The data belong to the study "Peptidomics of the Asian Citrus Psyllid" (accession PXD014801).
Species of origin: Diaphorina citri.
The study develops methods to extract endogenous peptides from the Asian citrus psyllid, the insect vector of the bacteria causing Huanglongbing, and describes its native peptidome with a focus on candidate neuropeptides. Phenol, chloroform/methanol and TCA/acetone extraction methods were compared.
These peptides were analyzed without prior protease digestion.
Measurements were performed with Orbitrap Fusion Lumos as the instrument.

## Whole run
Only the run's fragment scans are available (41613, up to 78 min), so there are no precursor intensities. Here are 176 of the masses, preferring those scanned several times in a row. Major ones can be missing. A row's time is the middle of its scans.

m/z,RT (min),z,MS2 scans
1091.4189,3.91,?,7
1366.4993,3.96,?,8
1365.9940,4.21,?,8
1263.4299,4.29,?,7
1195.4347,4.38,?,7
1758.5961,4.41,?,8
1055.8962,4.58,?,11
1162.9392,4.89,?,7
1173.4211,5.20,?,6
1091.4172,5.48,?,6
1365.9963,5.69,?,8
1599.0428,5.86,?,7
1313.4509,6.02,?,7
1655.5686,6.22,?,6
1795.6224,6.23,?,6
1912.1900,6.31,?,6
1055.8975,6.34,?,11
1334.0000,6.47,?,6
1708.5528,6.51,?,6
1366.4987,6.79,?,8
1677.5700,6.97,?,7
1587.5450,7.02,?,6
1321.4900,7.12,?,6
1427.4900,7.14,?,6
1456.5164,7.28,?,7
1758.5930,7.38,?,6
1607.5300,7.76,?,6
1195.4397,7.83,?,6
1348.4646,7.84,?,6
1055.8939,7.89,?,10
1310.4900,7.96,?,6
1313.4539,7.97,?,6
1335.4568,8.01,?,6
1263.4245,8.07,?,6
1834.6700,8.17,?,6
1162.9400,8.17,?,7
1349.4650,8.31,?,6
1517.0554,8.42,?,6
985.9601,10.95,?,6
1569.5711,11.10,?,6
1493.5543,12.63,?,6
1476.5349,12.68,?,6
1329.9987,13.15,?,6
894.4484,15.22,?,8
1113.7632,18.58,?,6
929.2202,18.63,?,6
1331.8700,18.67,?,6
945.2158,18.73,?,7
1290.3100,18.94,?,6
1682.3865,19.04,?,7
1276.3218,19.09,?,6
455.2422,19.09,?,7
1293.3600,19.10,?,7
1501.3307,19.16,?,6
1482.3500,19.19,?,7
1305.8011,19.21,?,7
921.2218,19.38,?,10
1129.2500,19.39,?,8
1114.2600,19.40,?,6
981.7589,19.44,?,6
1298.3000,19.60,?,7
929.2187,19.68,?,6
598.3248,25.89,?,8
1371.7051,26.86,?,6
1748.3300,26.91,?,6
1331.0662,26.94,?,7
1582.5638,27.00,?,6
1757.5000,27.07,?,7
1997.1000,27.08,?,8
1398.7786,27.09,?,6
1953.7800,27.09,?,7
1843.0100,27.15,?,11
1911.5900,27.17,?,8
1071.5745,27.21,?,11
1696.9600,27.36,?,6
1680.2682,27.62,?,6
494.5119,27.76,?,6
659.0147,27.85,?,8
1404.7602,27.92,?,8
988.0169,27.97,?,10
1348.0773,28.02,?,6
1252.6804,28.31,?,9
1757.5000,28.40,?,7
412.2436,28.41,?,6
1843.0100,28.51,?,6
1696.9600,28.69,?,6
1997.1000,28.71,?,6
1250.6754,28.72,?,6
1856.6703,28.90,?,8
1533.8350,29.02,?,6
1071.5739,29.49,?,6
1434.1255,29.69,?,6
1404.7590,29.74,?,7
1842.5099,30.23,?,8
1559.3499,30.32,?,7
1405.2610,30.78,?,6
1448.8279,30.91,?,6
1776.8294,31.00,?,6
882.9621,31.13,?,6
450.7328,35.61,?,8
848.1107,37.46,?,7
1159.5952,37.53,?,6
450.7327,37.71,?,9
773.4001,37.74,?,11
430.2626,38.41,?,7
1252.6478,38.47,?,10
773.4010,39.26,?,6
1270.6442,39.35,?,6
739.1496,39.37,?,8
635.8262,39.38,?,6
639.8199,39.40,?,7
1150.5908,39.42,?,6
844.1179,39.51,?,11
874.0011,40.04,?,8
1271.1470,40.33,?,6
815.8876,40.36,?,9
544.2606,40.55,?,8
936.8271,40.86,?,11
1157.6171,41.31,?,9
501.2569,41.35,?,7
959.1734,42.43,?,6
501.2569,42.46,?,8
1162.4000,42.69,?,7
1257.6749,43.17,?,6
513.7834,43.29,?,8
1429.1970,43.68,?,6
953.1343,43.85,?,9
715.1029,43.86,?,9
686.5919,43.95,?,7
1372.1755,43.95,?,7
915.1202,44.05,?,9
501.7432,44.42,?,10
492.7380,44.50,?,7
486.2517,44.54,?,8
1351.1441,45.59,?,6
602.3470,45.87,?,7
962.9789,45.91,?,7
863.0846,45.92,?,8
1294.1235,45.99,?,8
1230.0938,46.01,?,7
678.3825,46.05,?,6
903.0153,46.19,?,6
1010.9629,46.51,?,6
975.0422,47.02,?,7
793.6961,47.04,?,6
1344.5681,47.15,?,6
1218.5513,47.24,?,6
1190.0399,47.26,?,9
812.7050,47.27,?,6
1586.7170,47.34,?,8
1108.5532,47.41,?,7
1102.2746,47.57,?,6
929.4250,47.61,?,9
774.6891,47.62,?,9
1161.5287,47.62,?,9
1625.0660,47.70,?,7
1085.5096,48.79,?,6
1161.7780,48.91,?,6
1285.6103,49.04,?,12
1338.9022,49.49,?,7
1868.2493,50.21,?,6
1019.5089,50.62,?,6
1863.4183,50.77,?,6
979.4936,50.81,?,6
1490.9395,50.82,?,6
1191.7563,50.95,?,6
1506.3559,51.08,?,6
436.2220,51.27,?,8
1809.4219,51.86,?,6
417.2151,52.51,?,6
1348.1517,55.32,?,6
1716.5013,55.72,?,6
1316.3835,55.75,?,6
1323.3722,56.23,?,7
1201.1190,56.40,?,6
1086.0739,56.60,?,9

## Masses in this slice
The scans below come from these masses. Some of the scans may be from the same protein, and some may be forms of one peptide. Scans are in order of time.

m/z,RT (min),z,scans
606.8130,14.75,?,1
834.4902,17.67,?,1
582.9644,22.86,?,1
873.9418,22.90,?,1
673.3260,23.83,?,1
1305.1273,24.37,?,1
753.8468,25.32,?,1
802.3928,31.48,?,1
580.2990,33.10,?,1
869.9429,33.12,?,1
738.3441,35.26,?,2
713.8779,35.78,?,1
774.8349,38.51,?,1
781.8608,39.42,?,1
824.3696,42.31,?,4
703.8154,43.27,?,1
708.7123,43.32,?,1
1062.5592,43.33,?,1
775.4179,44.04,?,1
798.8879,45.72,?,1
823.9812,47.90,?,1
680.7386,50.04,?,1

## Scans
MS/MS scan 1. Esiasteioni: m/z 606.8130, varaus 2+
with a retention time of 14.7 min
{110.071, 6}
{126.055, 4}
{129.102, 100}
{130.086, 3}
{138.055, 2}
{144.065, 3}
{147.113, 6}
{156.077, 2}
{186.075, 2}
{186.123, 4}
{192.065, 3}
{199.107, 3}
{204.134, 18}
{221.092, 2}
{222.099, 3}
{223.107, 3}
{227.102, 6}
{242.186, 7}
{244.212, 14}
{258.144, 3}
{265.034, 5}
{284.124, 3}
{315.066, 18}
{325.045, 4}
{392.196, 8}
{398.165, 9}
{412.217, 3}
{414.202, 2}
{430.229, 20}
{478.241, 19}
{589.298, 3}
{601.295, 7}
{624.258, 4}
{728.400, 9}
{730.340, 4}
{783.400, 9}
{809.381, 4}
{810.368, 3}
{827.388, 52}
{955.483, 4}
Explained peaks:
147.113  y1 +K
204.134  y2 +G
430.229  y4 +PE
601.295  y6 +GN
730.340  y7 +E
827.388  y8 +P
414.202  y8++
955.483  y9 +K
478.241  y9++
258.144  b3 +SGL
783.400  b8
129.102  y1-H2O
130.086  y1-NH3
186.123  y2-H2O
412.217  y4-H2O
809.381  y8-H2O
810.368  y8-NH3
199.107  int(PE-CO)
227.102  int(PE)
242.186  int(LK)
284.124  int(PEG)
398.165  int(PEGN)
624.258  int(PEGNPE)
Ranking:
#1 SGLKPEGNPEGK - 0.99
Protein: Uncharacterized protein LOC103507166 isoform X1 (LOC103507166, A0A1S3CXH2)

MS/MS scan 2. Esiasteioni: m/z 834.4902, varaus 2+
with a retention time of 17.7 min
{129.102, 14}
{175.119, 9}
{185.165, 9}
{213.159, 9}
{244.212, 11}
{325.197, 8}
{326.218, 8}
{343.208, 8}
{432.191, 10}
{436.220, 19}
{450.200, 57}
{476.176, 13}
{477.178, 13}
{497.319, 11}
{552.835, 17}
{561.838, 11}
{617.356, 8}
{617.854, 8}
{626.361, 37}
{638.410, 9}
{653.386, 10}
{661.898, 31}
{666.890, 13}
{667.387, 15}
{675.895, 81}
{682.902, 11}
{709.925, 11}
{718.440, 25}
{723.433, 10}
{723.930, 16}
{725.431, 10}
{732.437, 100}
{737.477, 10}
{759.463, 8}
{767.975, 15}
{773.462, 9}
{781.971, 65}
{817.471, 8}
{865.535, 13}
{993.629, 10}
Explained peaks:
325.197  b3 +APR
638.410  b6 +KGK
737.477  b7 +V
865.535  b8 +Q
993.629  b9 +K
497.319  b9++
561.838  b10++ +E
626.361  b11++ +E
675.895  b12++ +V
732.437  b13++ +L
781.971  b14++ +V
552.835  b10-H2O++
617.356  b11-H2O++
617.854  b11-NH3++
666.890  b12-H2O++
667.387  b12-NH3++
723.433  b13-H2O++
723.930  b13-NH3++
773.462  b14-NH3++
185.165  int(VL-CO)
213.159  int(VL)
Ranking:
#1 APRKGKVQKEEVLVS - 0.99
Protein: 40S ribosomal protein S14 (LOC103506688, Q0PXX5)

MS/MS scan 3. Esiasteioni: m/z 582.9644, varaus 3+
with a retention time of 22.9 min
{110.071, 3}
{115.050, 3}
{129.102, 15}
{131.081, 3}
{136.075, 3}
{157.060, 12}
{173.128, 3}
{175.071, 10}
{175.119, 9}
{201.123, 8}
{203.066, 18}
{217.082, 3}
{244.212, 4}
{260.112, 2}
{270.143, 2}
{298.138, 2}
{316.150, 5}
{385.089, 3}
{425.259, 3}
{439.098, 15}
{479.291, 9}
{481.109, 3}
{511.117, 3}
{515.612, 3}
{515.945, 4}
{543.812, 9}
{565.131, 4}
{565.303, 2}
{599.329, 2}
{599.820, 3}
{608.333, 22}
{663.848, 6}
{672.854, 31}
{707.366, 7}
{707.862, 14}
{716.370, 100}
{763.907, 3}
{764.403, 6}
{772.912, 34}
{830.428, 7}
Explained peaks:
175.119  y1 +R
425.259  y3 +HL
479.291  y7++
543.812  y8++ +E
608.333  y9++ +E
672.854  y10++ +E
716.370  y11++ +S
772.912  y12++ +L
515.612  y12+++
830.428  y13++ +D
203.066  b2 +SD
316.150  b3 +L
599.329  y9-H2O++
599.820  y9-NH3++
663.848  y10-H2O++
707.366  y11-H2O++
707.862  y11-NH3++
763.907  y12-H2O++
764.403  y12-NH3++
298.138  b3-H2O
175.071  a2
173.128  int(LS-CO)
201.123  int(LS)
217.082  int(SE)
110.071  H immonium
515.945  y12+++ isotope
Ranking:
#1 SDLSEEEFKTRHLR - 0.99
Protein: Cathepsin O-like (LOC103516906, A0A1S3DEN6)

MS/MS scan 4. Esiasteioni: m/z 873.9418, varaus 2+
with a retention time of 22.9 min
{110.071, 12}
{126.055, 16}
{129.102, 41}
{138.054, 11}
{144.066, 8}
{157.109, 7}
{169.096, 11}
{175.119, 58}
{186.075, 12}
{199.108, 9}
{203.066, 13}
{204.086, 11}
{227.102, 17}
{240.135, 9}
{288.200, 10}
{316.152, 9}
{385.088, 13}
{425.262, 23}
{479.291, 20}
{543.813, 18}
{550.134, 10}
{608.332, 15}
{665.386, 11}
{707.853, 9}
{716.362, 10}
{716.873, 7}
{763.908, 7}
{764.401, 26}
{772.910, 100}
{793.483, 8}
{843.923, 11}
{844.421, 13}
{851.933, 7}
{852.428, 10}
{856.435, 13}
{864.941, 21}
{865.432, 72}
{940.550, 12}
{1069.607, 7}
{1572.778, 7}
Same neutral mass as scan 3, in a different charge state and at about the same time. Recurring here: scan 3's b3, y1, y3, y7++, y8++, y9++, y11++ and y12++.
Explained peaks:
175.119  y1 +R
288.200  y2 +L
425.262  y3 +H
479.291  y7++
543.813  y8++ +E
608.332  y9++ +E
716.362  y11++ +SE
772.910  y12++ +L
203.066  b2 +SD
316.152  b3 +L
1572.778  b13
157.109  y1-H2O
665.386  y5-NH3
793.483  y6-NH3
940.550  y7-NH3
707.853  y11-NH3++
763.908  y12-H2O++
764.401  y12-NH3++
864.941  p-H2O++
865.432  p-NH3++
110.071  H immonium
Ranking:
#1 SDLSEEEFKTRHLR - 0.99
Protein: Cathepsin O-like (LOC103516906, A0A1S3DEN6)

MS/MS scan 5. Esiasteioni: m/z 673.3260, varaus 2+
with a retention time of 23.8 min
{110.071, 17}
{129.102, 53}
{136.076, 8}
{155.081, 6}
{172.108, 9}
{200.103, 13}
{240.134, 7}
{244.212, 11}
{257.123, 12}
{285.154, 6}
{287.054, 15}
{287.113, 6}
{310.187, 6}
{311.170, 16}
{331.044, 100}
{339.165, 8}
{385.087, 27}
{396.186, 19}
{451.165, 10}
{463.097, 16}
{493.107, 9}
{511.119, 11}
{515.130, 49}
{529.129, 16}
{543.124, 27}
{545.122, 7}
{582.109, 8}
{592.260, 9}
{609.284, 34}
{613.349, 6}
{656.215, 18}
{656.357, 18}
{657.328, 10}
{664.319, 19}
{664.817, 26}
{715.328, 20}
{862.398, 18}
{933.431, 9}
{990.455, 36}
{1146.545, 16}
Explained peaks:
287.113  y2 +HM
715.328  y6
862.398  y7 +F
933.431  y8 +A
990.455  y9 +G
1146.545  y11 +GV
200.103  b2 +QA
257.123  b3 +G
339.165  b4-NH3
396.186  b5-NH3
172.108  a2
664.319  p-H2O++
664.817  p-NH3++
285.154  int(AGVG)
110.071  H immonium
Ranking:
#1 QAGVGAFGNTRHM - 0.99
Protein: Calponin (LOC103513027, A0A1S3D7F8)

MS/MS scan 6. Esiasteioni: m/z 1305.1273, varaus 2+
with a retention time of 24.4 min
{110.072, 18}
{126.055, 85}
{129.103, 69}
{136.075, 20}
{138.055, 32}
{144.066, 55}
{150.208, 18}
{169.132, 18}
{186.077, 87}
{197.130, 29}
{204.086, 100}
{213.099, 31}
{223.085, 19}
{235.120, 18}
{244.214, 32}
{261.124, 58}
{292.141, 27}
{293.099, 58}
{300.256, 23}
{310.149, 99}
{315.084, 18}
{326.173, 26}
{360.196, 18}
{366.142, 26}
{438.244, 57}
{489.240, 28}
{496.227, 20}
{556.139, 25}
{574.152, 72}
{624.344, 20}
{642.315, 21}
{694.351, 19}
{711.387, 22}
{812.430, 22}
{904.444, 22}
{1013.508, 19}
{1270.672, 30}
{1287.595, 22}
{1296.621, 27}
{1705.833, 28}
Explained peaks:
213.099  y2 +HG
310.149  y3 +P
438.244  y4 +K
624.344  y6 +SV
711.387  y7 +S
812.430  y8 +T
1705.833  y16
261.124  b2 +YP
360.196  b3 +V
489.240  b4 +E
904.444  b8
292.141  y3-H2O
694.351  y7-NH3
1296.621  p-NH3++
326.173  int(PVE)
642.315  int(PVETSQ)
110.072  H immonium
136.075  Y immonium
Ranking:
#1 YPVETSQVSGQYTQTQTSSVKPHG - 0.90
Protein: Protein lingerer-like (LOC103519259, A0A1S3DJZ2)

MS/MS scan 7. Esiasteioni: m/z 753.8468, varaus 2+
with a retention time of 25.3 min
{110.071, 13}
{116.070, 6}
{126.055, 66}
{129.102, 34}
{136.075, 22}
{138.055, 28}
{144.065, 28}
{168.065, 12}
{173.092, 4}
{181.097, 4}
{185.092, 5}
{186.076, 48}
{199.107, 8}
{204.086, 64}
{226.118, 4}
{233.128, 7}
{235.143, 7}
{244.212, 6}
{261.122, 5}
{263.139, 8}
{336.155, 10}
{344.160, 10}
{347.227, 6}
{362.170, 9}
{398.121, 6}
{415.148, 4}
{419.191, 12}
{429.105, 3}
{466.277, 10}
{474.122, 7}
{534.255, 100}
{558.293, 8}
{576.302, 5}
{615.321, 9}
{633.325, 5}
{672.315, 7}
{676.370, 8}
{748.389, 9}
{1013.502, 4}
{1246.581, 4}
Explained peaks:
347.227  y3 +KSL
615.321  y5 +HM
1246.581  y12
672.315  y13++ +P
261.122  b2 +YP
233.128  a2
110.071  H immonium
136.075  Y immonium
Ranking:
#1 YPSGSDADVHMKSL - 0.90
Protein: Neuropeptide PDF (A0A2U9PFS5)

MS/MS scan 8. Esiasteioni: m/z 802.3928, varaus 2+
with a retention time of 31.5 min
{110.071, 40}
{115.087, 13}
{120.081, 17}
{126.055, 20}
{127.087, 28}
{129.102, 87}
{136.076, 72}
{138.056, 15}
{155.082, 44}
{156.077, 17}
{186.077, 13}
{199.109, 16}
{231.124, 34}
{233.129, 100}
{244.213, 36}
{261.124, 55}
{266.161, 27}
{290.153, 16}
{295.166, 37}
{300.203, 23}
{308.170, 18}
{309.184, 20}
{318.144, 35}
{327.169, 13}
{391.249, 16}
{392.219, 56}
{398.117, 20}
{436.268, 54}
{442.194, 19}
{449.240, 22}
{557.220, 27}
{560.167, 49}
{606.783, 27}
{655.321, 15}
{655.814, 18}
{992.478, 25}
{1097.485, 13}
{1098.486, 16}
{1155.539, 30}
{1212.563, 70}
Explained peaks:
295.166  y2 +YL
392.219  y3 +P
449.240  y4 +G
266.161  b2 +KH
436.268  b4 +GL
992.478  b9
1155.539  b10 +Y
1212.563  b11 +G
606.783  b11++
655.321  b12++ +P
308.170  int(HGL)
318.144  int(YGP)
327.169  int(PTQ)
442.194  int(PTQD)
557.220  int(PTQDD)
110.071  H immonium
136.076  Y immonium
Ranking:
#1 KHGLPTQDDYGPYL - 0.90
Protein: Cysteine protease XCP1 (LOC103506722, A0A3Q0IMI5)

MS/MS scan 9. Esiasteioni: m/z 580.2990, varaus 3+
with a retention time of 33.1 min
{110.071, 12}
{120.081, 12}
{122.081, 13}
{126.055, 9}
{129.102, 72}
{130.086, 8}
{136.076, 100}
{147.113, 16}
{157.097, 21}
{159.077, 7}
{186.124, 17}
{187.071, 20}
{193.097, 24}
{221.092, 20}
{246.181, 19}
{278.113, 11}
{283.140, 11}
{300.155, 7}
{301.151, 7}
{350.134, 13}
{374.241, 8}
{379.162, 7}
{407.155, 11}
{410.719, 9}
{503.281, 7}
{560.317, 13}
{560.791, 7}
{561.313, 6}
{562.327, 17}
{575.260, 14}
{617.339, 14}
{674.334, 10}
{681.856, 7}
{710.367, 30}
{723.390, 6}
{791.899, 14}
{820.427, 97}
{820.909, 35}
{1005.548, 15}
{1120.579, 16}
Explained peaks:
147.113  y1 +K
246.181  y2 +V
374.241  y3 +Q
560.317  y4 +W
723.390  y5 +Y
820.427  y6 +P
410.719  y6++
1005.548  y8 +GK
503.281  y8++
1120.579  y9 +D
560.791  y9++
617.339  y10++ +L
681.856  y11++ +E
710.367  y12++ +G
791.899  y13++ +Y
157.097  b2 +VG
130.086  y1-NH3
129.102  a2
159.077  int(GE-CO)
186.124  int(GK)
187.071  int(GE)
193.097  int(GY-CO)
221.092  int(GY)
278.113  int(GYG)
300.155  int(GEL)
301.151  int(DGK)
350.134  int(YGE)
407.155  int(GYGE)
575.260  int(PYWQ)
136.076  Y immonium
Ranking:
#1 VGYGELDGKPYWQVK - 0.99
Protein: Cysteine protease XCP1 (LOC103506722, A0A3Q0IMI5)

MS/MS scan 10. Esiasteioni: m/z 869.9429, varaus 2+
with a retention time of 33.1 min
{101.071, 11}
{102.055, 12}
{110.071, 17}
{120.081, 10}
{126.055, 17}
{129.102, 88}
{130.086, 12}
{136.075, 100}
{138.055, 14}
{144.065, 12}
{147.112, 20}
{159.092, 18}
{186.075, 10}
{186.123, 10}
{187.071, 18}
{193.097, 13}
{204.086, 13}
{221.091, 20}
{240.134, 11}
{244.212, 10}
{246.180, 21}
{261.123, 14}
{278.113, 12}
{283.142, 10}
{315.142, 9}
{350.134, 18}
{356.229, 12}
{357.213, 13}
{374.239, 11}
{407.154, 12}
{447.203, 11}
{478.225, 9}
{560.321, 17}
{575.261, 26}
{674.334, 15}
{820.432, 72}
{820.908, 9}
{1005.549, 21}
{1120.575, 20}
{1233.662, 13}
Same neutral mass as scan 9, in a different charge state and at about the same time. Recurring here: scan 9's y1, y2, y3, y4, y6, y8 and y9.
Explained peaks:
147.112  y1 +K
246.180  y2 +V
374.239  y3 +Q
560.321  y4 +W
820.432  y6 +PY
1005.549  y8 +GK
1120.575  y9 +D
1233.662  y10 +L
130.086  y1-NH3
356.229  y3-H2O
357.213  y3-NH3
129.102  a2
186.123  int(GK)
187.071  int(GE)
193.097  int(GY-CO)
221.091  int(GY)
261.123  int(PY)
278.113  int(GYG)
315.142  int(WQ)
350.134  int(YGE)
407.154  int(GYGE)
447.203  int(PYW)
575.261  int(PYWQ)
101.071  Q immonium
102.055  E immonium
136.075  Y immonium
159.092  W immonium
Ranking:
#1 VGYGELDGKPYWQVK - 0.99
Protein: Cysteine protease XCP1 (LOC103506722, A0A3Q0IMI5)

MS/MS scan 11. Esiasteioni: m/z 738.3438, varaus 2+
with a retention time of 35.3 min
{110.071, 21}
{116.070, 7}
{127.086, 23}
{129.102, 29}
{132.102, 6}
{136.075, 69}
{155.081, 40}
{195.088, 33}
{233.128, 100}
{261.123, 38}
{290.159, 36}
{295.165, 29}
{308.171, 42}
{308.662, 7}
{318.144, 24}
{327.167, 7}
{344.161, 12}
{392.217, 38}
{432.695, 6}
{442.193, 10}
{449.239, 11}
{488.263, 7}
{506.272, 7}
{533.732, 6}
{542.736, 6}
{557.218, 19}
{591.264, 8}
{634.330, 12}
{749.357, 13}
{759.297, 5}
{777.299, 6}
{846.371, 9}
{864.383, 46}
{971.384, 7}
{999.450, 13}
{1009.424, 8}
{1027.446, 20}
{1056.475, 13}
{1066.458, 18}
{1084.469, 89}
Relative to scan 8, this peptide measures about 128.10 Da lighter. The peaks in common include scan 8's y2, y3 and y4. Shifted by that mass, divided by the ion's charge: that scan's b4 to 308.171 (b3 here), b9 to 864.383 (b8 here), b10 to 1027.446 (b9 here), b11 to 1084.469 (b10 here), b11++ to 542.736 (b10++ here).
Explained peaks:
132.102  y1 +L
295.165  y2 +Y
392.217  y3 +P
449.239  y4 +G
195.088  b2 +HG
308.171  b3 +L
506.272  b5 +PT
634.330  b6 +Q
749.357  b7 +D
864.383  b8 +D
432.695  b8++
1027.446  b9 +Y
1084.469  b10 +G
542.736  b10++
591.264  b11++ +P
290.159  b3-H2O
488.263  b5-H2O
308.662  b6-H2O++
846.371  b8-H2O
1066.458  b10-H2O
533.732  b10-H2O++
999.450  a9
1056.475  a10
127.086  int(GP-CO)
155.081  int(GP)
233.128  int(PY-CO)
261.123  int(PY)
318.144  int(YGP)
327.167  int(PTQ)
442.193  int(PTQD)
557.218  int(PTQDD)
110.071  H immonium
136.075  Y immonium
Ranking:
#1 HGLPTQDDYGPYL - 0.99
Protein: Cysteine protease XCP1 (LOC103506722, A0A3Q0IMI5)

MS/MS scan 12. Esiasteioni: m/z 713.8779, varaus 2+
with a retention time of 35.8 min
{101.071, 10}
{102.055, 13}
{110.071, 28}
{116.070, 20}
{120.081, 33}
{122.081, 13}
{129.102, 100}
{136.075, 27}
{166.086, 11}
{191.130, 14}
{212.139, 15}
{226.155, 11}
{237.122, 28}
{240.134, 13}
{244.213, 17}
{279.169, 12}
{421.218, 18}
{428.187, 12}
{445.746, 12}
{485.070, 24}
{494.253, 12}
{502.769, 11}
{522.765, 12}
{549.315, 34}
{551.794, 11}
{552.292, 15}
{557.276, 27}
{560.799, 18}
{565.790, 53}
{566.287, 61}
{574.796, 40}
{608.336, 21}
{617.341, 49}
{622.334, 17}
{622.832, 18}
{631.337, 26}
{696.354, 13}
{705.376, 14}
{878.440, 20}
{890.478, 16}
Explained peaks:
166.086  y1 +F
279.169  y2 +I
878.440  y8
421.218  b3 +TYR
549.315  b4 +K
445.746  b7++ +PPF
502.769  b8++ +N
574.796  b10++ +GS
631.337  b11++ +I
494.253  b8-NH3++
522.765  b9-NH3++
565.790  b10-H2O++
566.287  b10-NH3++
622.334  b11-H2O++
237.122  a2
226.155  int(KP)
120.081  F immonium
136.075  Y immonium
622.832  b11-H2O++ isotope
Ranking:
#1 TYRKPPFNGSIF - 0.99
Protein: SIFamide (LOC103506286, A0A1S3CVV7)

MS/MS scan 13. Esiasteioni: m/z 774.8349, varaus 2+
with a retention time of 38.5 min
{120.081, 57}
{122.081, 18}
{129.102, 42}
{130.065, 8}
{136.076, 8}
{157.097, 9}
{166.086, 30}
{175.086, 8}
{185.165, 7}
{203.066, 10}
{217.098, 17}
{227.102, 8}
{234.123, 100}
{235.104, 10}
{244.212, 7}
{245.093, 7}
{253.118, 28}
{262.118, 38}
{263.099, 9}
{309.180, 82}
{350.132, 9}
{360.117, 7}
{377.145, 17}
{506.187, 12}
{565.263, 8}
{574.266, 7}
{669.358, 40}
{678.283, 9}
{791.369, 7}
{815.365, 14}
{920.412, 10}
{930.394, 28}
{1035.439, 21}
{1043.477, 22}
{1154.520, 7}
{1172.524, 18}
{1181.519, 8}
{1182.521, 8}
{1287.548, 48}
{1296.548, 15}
Explained peaks:
166.086  y1 +F
253.118  y2 +S
815.365  y7
930.394  y8 +D
1043.477  y9 +I
1172.524  y10 +E
1287.548  y11 +D
262.118  b2 +NF
377.145  b3 +D
506.187  b4 +E
1181.519  b10
1296.548  b11 +D
350.132  y3-H2O
245.093  b2-NH3
360.117  b3-NH3
234.123  a2
203.066  int(DS)
120.081  F immonium
1182.521  b10 isotope
Ranking:
#1 NFDEIDRSGFDSF - 0.99
Protein: Neuropeptide PDF (A0A2U9PFS5)

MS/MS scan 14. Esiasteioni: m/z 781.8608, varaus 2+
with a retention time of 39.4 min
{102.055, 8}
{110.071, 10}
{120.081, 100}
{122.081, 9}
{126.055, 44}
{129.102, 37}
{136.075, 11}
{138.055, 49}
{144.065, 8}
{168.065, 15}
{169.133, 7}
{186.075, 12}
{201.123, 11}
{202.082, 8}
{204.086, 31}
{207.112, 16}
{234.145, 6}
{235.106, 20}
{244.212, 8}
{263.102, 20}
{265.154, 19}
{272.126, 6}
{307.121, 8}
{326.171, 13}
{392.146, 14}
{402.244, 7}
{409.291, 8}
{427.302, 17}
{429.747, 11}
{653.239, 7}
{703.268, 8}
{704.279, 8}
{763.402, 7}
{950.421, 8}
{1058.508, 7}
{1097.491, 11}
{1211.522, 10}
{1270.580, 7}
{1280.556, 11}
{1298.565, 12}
Explained peaks:
265.154  y2 +FV
263.102  b2 +FD
392.146  b3 +E
950.421  b8
1097.491  b9 +F
1211.522  b10 +N
1298.565  b11 +S
1280.556  b11-H2O
235.106  a2
102.055  E immonium
120.081  F immonium
Ranking:
#1 FDEIDRSSFNSFV - 0.99
Protein: Neuropeptide PDF (A0A2U9PFS5)

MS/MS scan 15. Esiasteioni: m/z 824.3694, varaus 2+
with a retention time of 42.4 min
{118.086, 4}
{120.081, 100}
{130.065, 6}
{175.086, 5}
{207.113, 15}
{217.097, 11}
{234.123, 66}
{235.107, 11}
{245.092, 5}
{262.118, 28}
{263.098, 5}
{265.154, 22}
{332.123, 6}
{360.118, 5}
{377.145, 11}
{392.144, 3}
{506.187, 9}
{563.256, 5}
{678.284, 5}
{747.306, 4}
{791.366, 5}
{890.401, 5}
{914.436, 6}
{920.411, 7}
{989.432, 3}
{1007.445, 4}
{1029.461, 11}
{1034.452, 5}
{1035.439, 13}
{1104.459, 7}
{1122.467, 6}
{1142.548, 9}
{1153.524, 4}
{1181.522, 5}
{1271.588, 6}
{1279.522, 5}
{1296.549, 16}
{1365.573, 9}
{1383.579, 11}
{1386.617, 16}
Against scan 13, this peptide measures about 99.07 Da heavier. The peaks in common include that scan's b2, b3, b4, b10 and b11. Shifted by that mass: scan 13's y1 to 265.154 (y2 here), y7 to 914.436 (y8 here), y8 to 1029.461 (y9 here), y9 to 1142.548 (y10 here), y10 to 1271.588 (y11 here).
Explained peaks:
118.086  y1 +V
265.154  y2 +F
914.436  y8
1029.461  y9 +D
1142.548  y10 +I
1271.588  y11 +E
1386.617  y12 +D
262.118  b2 +NF
377.145  b3 +D
506.187  b4 +E
890.401  b7 +IDR
1034.452  b9 +SG
1181.522  b10 +F
1296.549  b11 +D
1383.579  b12 +S
245.092  b2-NH3
360.118  b3-NH3
1279.522  b11-NH3
1365.573  b12-H2O
234.123  a2
1153.524  a10
207.113  int(SF-CO)
217.097  int(SF-H2O)
235.107  int(SF)
392.144  int(FDE)
120.081  F immonium
Ranking:
#1 NFDEIDRSGFDSFV - 0.99
Protein: Neuropeptide PDF (A0A2U9PFS5)

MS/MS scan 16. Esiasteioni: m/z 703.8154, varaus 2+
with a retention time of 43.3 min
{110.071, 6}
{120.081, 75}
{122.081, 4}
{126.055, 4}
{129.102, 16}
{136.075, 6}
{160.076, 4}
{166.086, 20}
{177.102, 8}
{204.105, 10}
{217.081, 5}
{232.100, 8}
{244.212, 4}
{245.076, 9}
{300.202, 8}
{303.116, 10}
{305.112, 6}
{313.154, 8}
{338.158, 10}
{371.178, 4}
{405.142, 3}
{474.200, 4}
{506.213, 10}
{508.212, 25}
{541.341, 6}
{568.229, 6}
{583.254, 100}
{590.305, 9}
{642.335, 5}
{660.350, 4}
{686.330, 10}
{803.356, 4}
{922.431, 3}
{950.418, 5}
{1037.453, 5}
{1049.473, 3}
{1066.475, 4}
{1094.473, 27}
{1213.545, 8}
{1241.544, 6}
Explained peaks:
166.086  y1 +F
313.154  y2 +F
1049.473  y9
245.076  b2 +DE
803.356  b7
950.418  b8 +F
1037.453  b9 +S
1094.473  b10 +G
1241.544  b11 +F
217.081  a2
922.431  a8
1066.475  a10
1213.545  a11
120.081  F immonium
Ranking:
#1 DEIDRSSFSGFF - 0.99
Protein: Neuropeptide PDF (A0A2U9PFS5)

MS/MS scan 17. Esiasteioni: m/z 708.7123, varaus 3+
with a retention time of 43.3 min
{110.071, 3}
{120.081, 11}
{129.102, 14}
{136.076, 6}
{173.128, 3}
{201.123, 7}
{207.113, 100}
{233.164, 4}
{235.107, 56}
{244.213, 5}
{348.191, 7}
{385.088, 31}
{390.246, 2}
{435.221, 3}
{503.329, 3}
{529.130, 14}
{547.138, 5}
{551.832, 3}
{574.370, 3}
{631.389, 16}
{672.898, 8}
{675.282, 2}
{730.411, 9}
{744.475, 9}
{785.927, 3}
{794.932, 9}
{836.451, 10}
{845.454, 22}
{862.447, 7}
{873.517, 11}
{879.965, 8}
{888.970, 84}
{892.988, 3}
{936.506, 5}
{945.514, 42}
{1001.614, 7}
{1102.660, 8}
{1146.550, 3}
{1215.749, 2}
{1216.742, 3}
Explained peaks:
390.246  y3 +RKS
503.329  y4 +L
574.370  y5 +A
631.389  y6 +G
744.475  y7 +L
873.517  y8 +E
1001.614  y9 +K
1102.660  y10 +T
551.832  y10++
1215.749  y11 +L
672.898  y12++ +E
730.411  y13++ +D
794.932  y14++ +E
845.454  y15++ +T
888.970  y16++ +S
945.514  y17++ +I
235.107  b2 +SF
348.191  b3 +I
435.221  b4 +S
785.927  y14-H2O++
836.451  y15-H2O++
879.965  y16-H2O++
936.506  y17-H2O++
207.113  a2
173.128  int(IS-CO)
201.123  int(IS)
120.081  F immonium
1216.742  y11 isotope
Ranking:
#1 SFISTEDELTKELGALRKS - 0.99
Protein: Uncharacterized protein LOC103513684 (LOC103513684, A0A1S3D8Q3)

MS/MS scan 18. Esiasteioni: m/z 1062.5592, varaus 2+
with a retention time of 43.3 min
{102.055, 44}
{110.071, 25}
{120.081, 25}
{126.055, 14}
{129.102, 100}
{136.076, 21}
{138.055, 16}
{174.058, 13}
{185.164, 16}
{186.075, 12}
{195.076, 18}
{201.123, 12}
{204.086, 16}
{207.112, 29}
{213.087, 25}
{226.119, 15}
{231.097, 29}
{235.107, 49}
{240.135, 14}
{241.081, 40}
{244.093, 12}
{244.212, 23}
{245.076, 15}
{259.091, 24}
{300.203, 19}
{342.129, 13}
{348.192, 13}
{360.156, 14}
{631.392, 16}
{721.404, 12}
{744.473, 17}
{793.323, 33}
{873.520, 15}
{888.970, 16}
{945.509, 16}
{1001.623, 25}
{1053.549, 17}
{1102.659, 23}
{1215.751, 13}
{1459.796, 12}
The same neutral mass as scan 17, at another charge and at about the same time. Recurring here: that scan's y6, y7, y8, y9, y10, y11, y16++ and y17++.
Explained peaks:
631.392  y6
744.473  y7 +L
873.520  y8 +E
1001.623  y9 +K
1102.659  y10 +T
1215.751  y11 +L
1459.796  y13 +DE
888.970  y16++ +STE
945.509  y17++ +I
235.107  b2 +SF
348.192  b3 +I
721.404  y13-H2O++
207.112  a2
1053.549  p-H2O++
102.055  E immonium
120.081  F immonium
Ranking:
#1 SFISTEDELTKELGALRKS - 0.99
Protein: Uncharacterized protein LOC103513684 (LOC103513684, A0A1S3D8Q3)

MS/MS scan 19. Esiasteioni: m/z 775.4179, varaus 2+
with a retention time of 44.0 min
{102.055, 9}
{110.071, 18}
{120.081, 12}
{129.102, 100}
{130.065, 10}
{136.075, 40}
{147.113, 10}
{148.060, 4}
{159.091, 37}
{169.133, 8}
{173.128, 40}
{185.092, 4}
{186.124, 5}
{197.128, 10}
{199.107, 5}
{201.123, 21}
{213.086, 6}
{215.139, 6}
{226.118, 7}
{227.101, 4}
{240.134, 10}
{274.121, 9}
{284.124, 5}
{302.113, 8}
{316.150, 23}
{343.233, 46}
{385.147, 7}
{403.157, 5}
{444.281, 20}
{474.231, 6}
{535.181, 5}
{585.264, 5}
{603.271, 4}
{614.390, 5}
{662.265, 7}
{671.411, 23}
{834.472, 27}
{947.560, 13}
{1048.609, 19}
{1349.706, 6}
Explained peaks:
147.113  y1 +K
343.233  y3 +PV
444.281  y4 +T
614.390  y6 +AV
671.411  y7 +G
834.472  y8 +Y
947.560  y9 +L
1048.609  y10 +T
1349.706  y12 +DW
201.123  b2 +SL
316.150  b3 +D
603.271  b5 +WT
129.102  y1-H2O
585.264  b5-H2O
173.128  a2
169.133  int(PV-CO)
197.128  int(PV)
199.107  int(TP)
215.139  int(TL)
302.113  int(DW)
136.075  Y immonium
159.091  W immonium
Ranking:
#1 SLDWTLYGAVTPVK - 0.99
Protein: Cysteine protease XCP1 (LOC103506722, A0A3Q0IMI5)

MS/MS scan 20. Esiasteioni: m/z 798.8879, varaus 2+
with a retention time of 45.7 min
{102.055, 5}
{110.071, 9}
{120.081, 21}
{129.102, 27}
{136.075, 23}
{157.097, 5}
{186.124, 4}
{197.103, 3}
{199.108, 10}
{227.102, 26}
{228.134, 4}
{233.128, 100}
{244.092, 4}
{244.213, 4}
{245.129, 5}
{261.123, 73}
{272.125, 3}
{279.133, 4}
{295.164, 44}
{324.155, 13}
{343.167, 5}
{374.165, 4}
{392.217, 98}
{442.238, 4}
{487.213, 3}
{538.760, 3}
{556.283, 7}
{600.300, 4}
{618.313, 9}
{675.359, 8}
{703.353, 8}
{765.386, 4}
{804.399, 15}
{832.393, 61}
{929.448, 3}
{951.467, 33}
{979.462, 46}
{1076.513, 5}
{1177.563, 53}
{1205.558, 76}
Explained peaks:
295.164  y2 +YL
392.217  y3 +P
618.313  y5 +PE
765.386  y6 +F
442.238  b4
556.283  b5 +N
703.353  b6 +F
832.393  b7 +E
979.462  b8 +F
1076.513  b9 +P
538.760  b9++
1205.558  b10 +E
600.300  y5-H2O
197.103  b2-NH3
675.359  a6
804.399  a7
951.467  a8
1177.563  a10
199.108  int(PE-CO)
227.102  int(PE)
233.128  int(PY-CO)
245.129  int(FP)
261.123  int(PY)
324.155  int(PEP)
102.055  E immonium
120.081  F immonium
136.075  Y immonium
Ranking:
#1 GREVNFEFPEPYL - 0.99
Protein: 40S ribosomal protein S7 (LOC103524175, Q0PXV1)

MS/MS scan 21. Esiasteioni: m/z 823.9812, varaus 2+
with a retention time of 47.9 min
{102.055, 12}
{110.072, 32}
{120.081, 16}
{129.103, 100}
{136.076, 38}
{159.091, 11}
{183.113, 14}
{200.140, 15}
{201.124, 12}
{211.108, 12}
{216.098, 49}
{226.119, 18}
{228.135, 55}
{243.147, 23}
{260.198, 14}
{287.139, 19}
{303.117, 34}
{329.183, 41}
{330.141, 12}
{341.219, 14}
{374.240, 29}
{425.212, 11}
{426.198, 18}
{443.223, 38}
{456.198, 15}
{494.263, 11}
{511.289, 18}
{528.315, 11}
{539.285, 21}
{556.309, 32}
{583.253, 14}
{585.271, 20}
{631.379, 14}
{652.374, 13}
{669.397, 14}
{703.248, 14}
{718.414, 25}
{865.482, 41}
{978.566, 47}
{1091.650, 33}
Explained peaks:
260.198  y2 +KL
374.240  y3 +N
631.379  y6 +GTV
718.414  y7 +S
865.482  y8 +F
978.566  y9 +I
1091.650  y10 +I
228.135  b2 +IN
329.183  b3 +T
443.223  b4 +N
556.309  b5 +L
669.397  b6 +I
211.108  b2-NH3
425.212  b4-H2O
426.198  b4-NH3
539.285  b5-NH3
652.374  b6-NH3
200.140  a2
528.315  a5
183.113  int(TV-H2O)
201.124  int(TV)
216.098  int(NT)
243.147  int(NK)
330.141  int(NTN)
341.219  int(NLI)
120.081  F immonium
Ranking:
#1 INTNLIIFSGTVNKL - 0.99
Protein: Uncharacterized protein LOC113471532 (LOC113471532, A0A3Q0JIL5)

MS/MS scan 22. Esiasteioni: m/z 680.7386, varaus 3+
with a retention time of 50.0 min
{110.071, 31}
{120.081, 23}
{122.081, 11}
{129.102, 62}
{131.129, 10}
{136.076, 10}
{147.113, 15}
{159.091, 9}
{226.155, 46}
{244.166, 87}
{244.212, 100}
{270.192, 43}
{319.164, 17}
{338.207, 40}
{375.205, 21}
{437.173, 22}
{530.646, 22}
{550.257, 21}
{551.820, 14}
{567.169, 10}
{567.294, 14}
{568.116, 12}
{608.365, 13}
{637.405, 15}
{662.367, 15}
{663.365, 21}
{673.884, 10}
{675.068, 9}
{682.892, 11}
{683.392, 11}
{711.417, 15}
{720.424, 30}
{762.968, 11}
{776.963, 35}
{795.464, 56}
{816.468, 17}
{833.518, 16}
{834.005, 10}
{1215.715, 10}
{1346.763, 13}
Explained peaks:
147.113  y1 +K
244.166  y2 +P
375.205  y3 +M
816.468  y7
682.892  y12++
795.464  y14++ +PK
338.207  b3 +(-17.03)-QLL
720.424  b13++
776.963  b14++ +I
833.518  b15++ +I
129.102  y1-H2O
226.155  y2-H2O
1346.763  y12-H2O
673.884  y12-H2O++
711.417  b13-H2O++
675.068  p-NH3+++
637.405  int(PKLINA)
110.071  H immonium
683.392  y12++ isotope
Ranking:
#1 (-17.03)-QLLLPKLINAHSQIIMPK - 0.99
Protein: Uncharacterized protein LOC103507166 isoform X1 (LOC103507166, A0A1S3CXH2)

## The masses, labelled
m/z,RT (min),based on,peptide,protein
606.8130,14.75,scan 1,SGLKPEGNPEGK,Uncharacterized protein LOC103507166 isoform X1 (A0A1S3CXH2)
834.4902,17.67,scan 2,APRKGKVQKEEVLVS,40S ribosomal protein S14 (Q0PXX5)
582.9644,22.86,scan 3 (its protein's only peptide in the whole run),SDLSEEEFKTRHLR,Cathepsin O-like (A0A1S3DEN6) (rests on one peptide)
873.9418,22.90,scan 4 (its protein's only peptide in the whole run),SDLSEEEFKTRHLR,Cathepsin O-like (A0A1S3DEN6) (rests on one peptide)
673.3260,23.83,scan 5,QAGVGAFGNTRHM,Calponin (A0A1S3D7F8)
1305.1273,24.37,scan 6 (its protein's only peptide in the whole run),YPVETSQVSGQYTQTQTSSVKPHG,Protein lingerer-like (A0A1S3DJZ2) (rests on one peptide)
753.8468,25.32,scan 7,YPSGSDADVHMKSL,Neuropeptide PDF (A0A2U9PFS5)
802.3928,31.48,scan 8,KHGLPTQDDYGPYL,Cysteine protease XCP1 (A0A3Q0IMI5)
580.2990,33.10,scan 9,VGYGELDGKPYWQVK,Cysteine protease XCP1 (A0A3Q0IMI5)
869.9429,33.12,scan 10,VGYGELDGKPYWQVK,Cysteine protease XCP1 (A0A3Q0IMI5)
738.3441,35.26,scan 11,HGLPTQDDYGPYL,Cysteine protease XCP1 (A0A3Q0IMI5)
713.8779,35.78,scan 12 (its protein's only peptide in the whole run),TYRKPPFNGSIF,SIFamide (A0A1S3CVV7) (rests on one peptide)
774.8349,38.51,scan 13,NFDEIDRSGFDSF,Neuropeptide PDF (A0A2U9PFS5)
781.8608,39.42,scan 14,FDEIDRSSFNSFV,Neuropeptide PDF (A0A2U9PFS5)
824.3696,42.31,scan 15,NFDEIDRSGFDSFV,Neuropeptide PDF (A0A2U9PFS5)
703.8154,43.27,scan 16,DEIDRSSFSGFF,Neuropeptide PDF (A0A2U9PFS5)
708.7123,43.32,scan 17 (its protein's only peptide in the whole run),SFISTEDELTKELGALRKS,Uncharacterized protein LOC103513684 (A0A1S3D8Q3) (rests on one peptide)
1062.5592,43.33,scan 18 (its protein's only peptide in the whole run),SFISTEDELTKELGALRKS,Uncharacterized protein LOC103513684 (A0A1S3D8Q3) (rests on one peptide)
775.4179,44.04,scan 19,SLDWTLYGAVTPVK,Cysteine protease XCP1 (A0A3Q0IMI5)
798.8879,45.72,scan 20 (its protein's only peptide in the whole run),GREVNFEFPEPYL,40S ribosomal protein S7 (Q0PXV1) (rests on one peptide)
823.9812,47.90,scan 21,INTNLIIFSGTVNKL,Uncharacterized protein LOC113471532 (A0A3Q0JIL5)
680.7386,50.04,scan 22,(-17.03)-QLLLPKLINAHSQIIMPK,Uncharacterized protein LOC103507166 isoform X1 (A0A1S3CXH2)

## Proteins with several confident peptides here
- Scans 1 and 22: 2 peptides of Uncharacterized protein LOC103507166 isoform X1 (LOC103507166, A0A1S3CXH2). These scans cover residues 20-37 and 145-156 of its 273 residues.
- Scans 7, 13, 14, 15 and 16: 5 peptides of Neuropeptide PDF (A0A2U9PFS5). These scans cover residues 18-31, 107-118, 122-135 and 139-151 of its 164 residues.
- Scans 8, 9, 10, 11 and 19: 4 peptides of Cysteine protease XCP1 (LOC103506722, A0A3Q0IMI5). These scans cover residues 399-412, 474-487 and 566-580 of its 613 residues.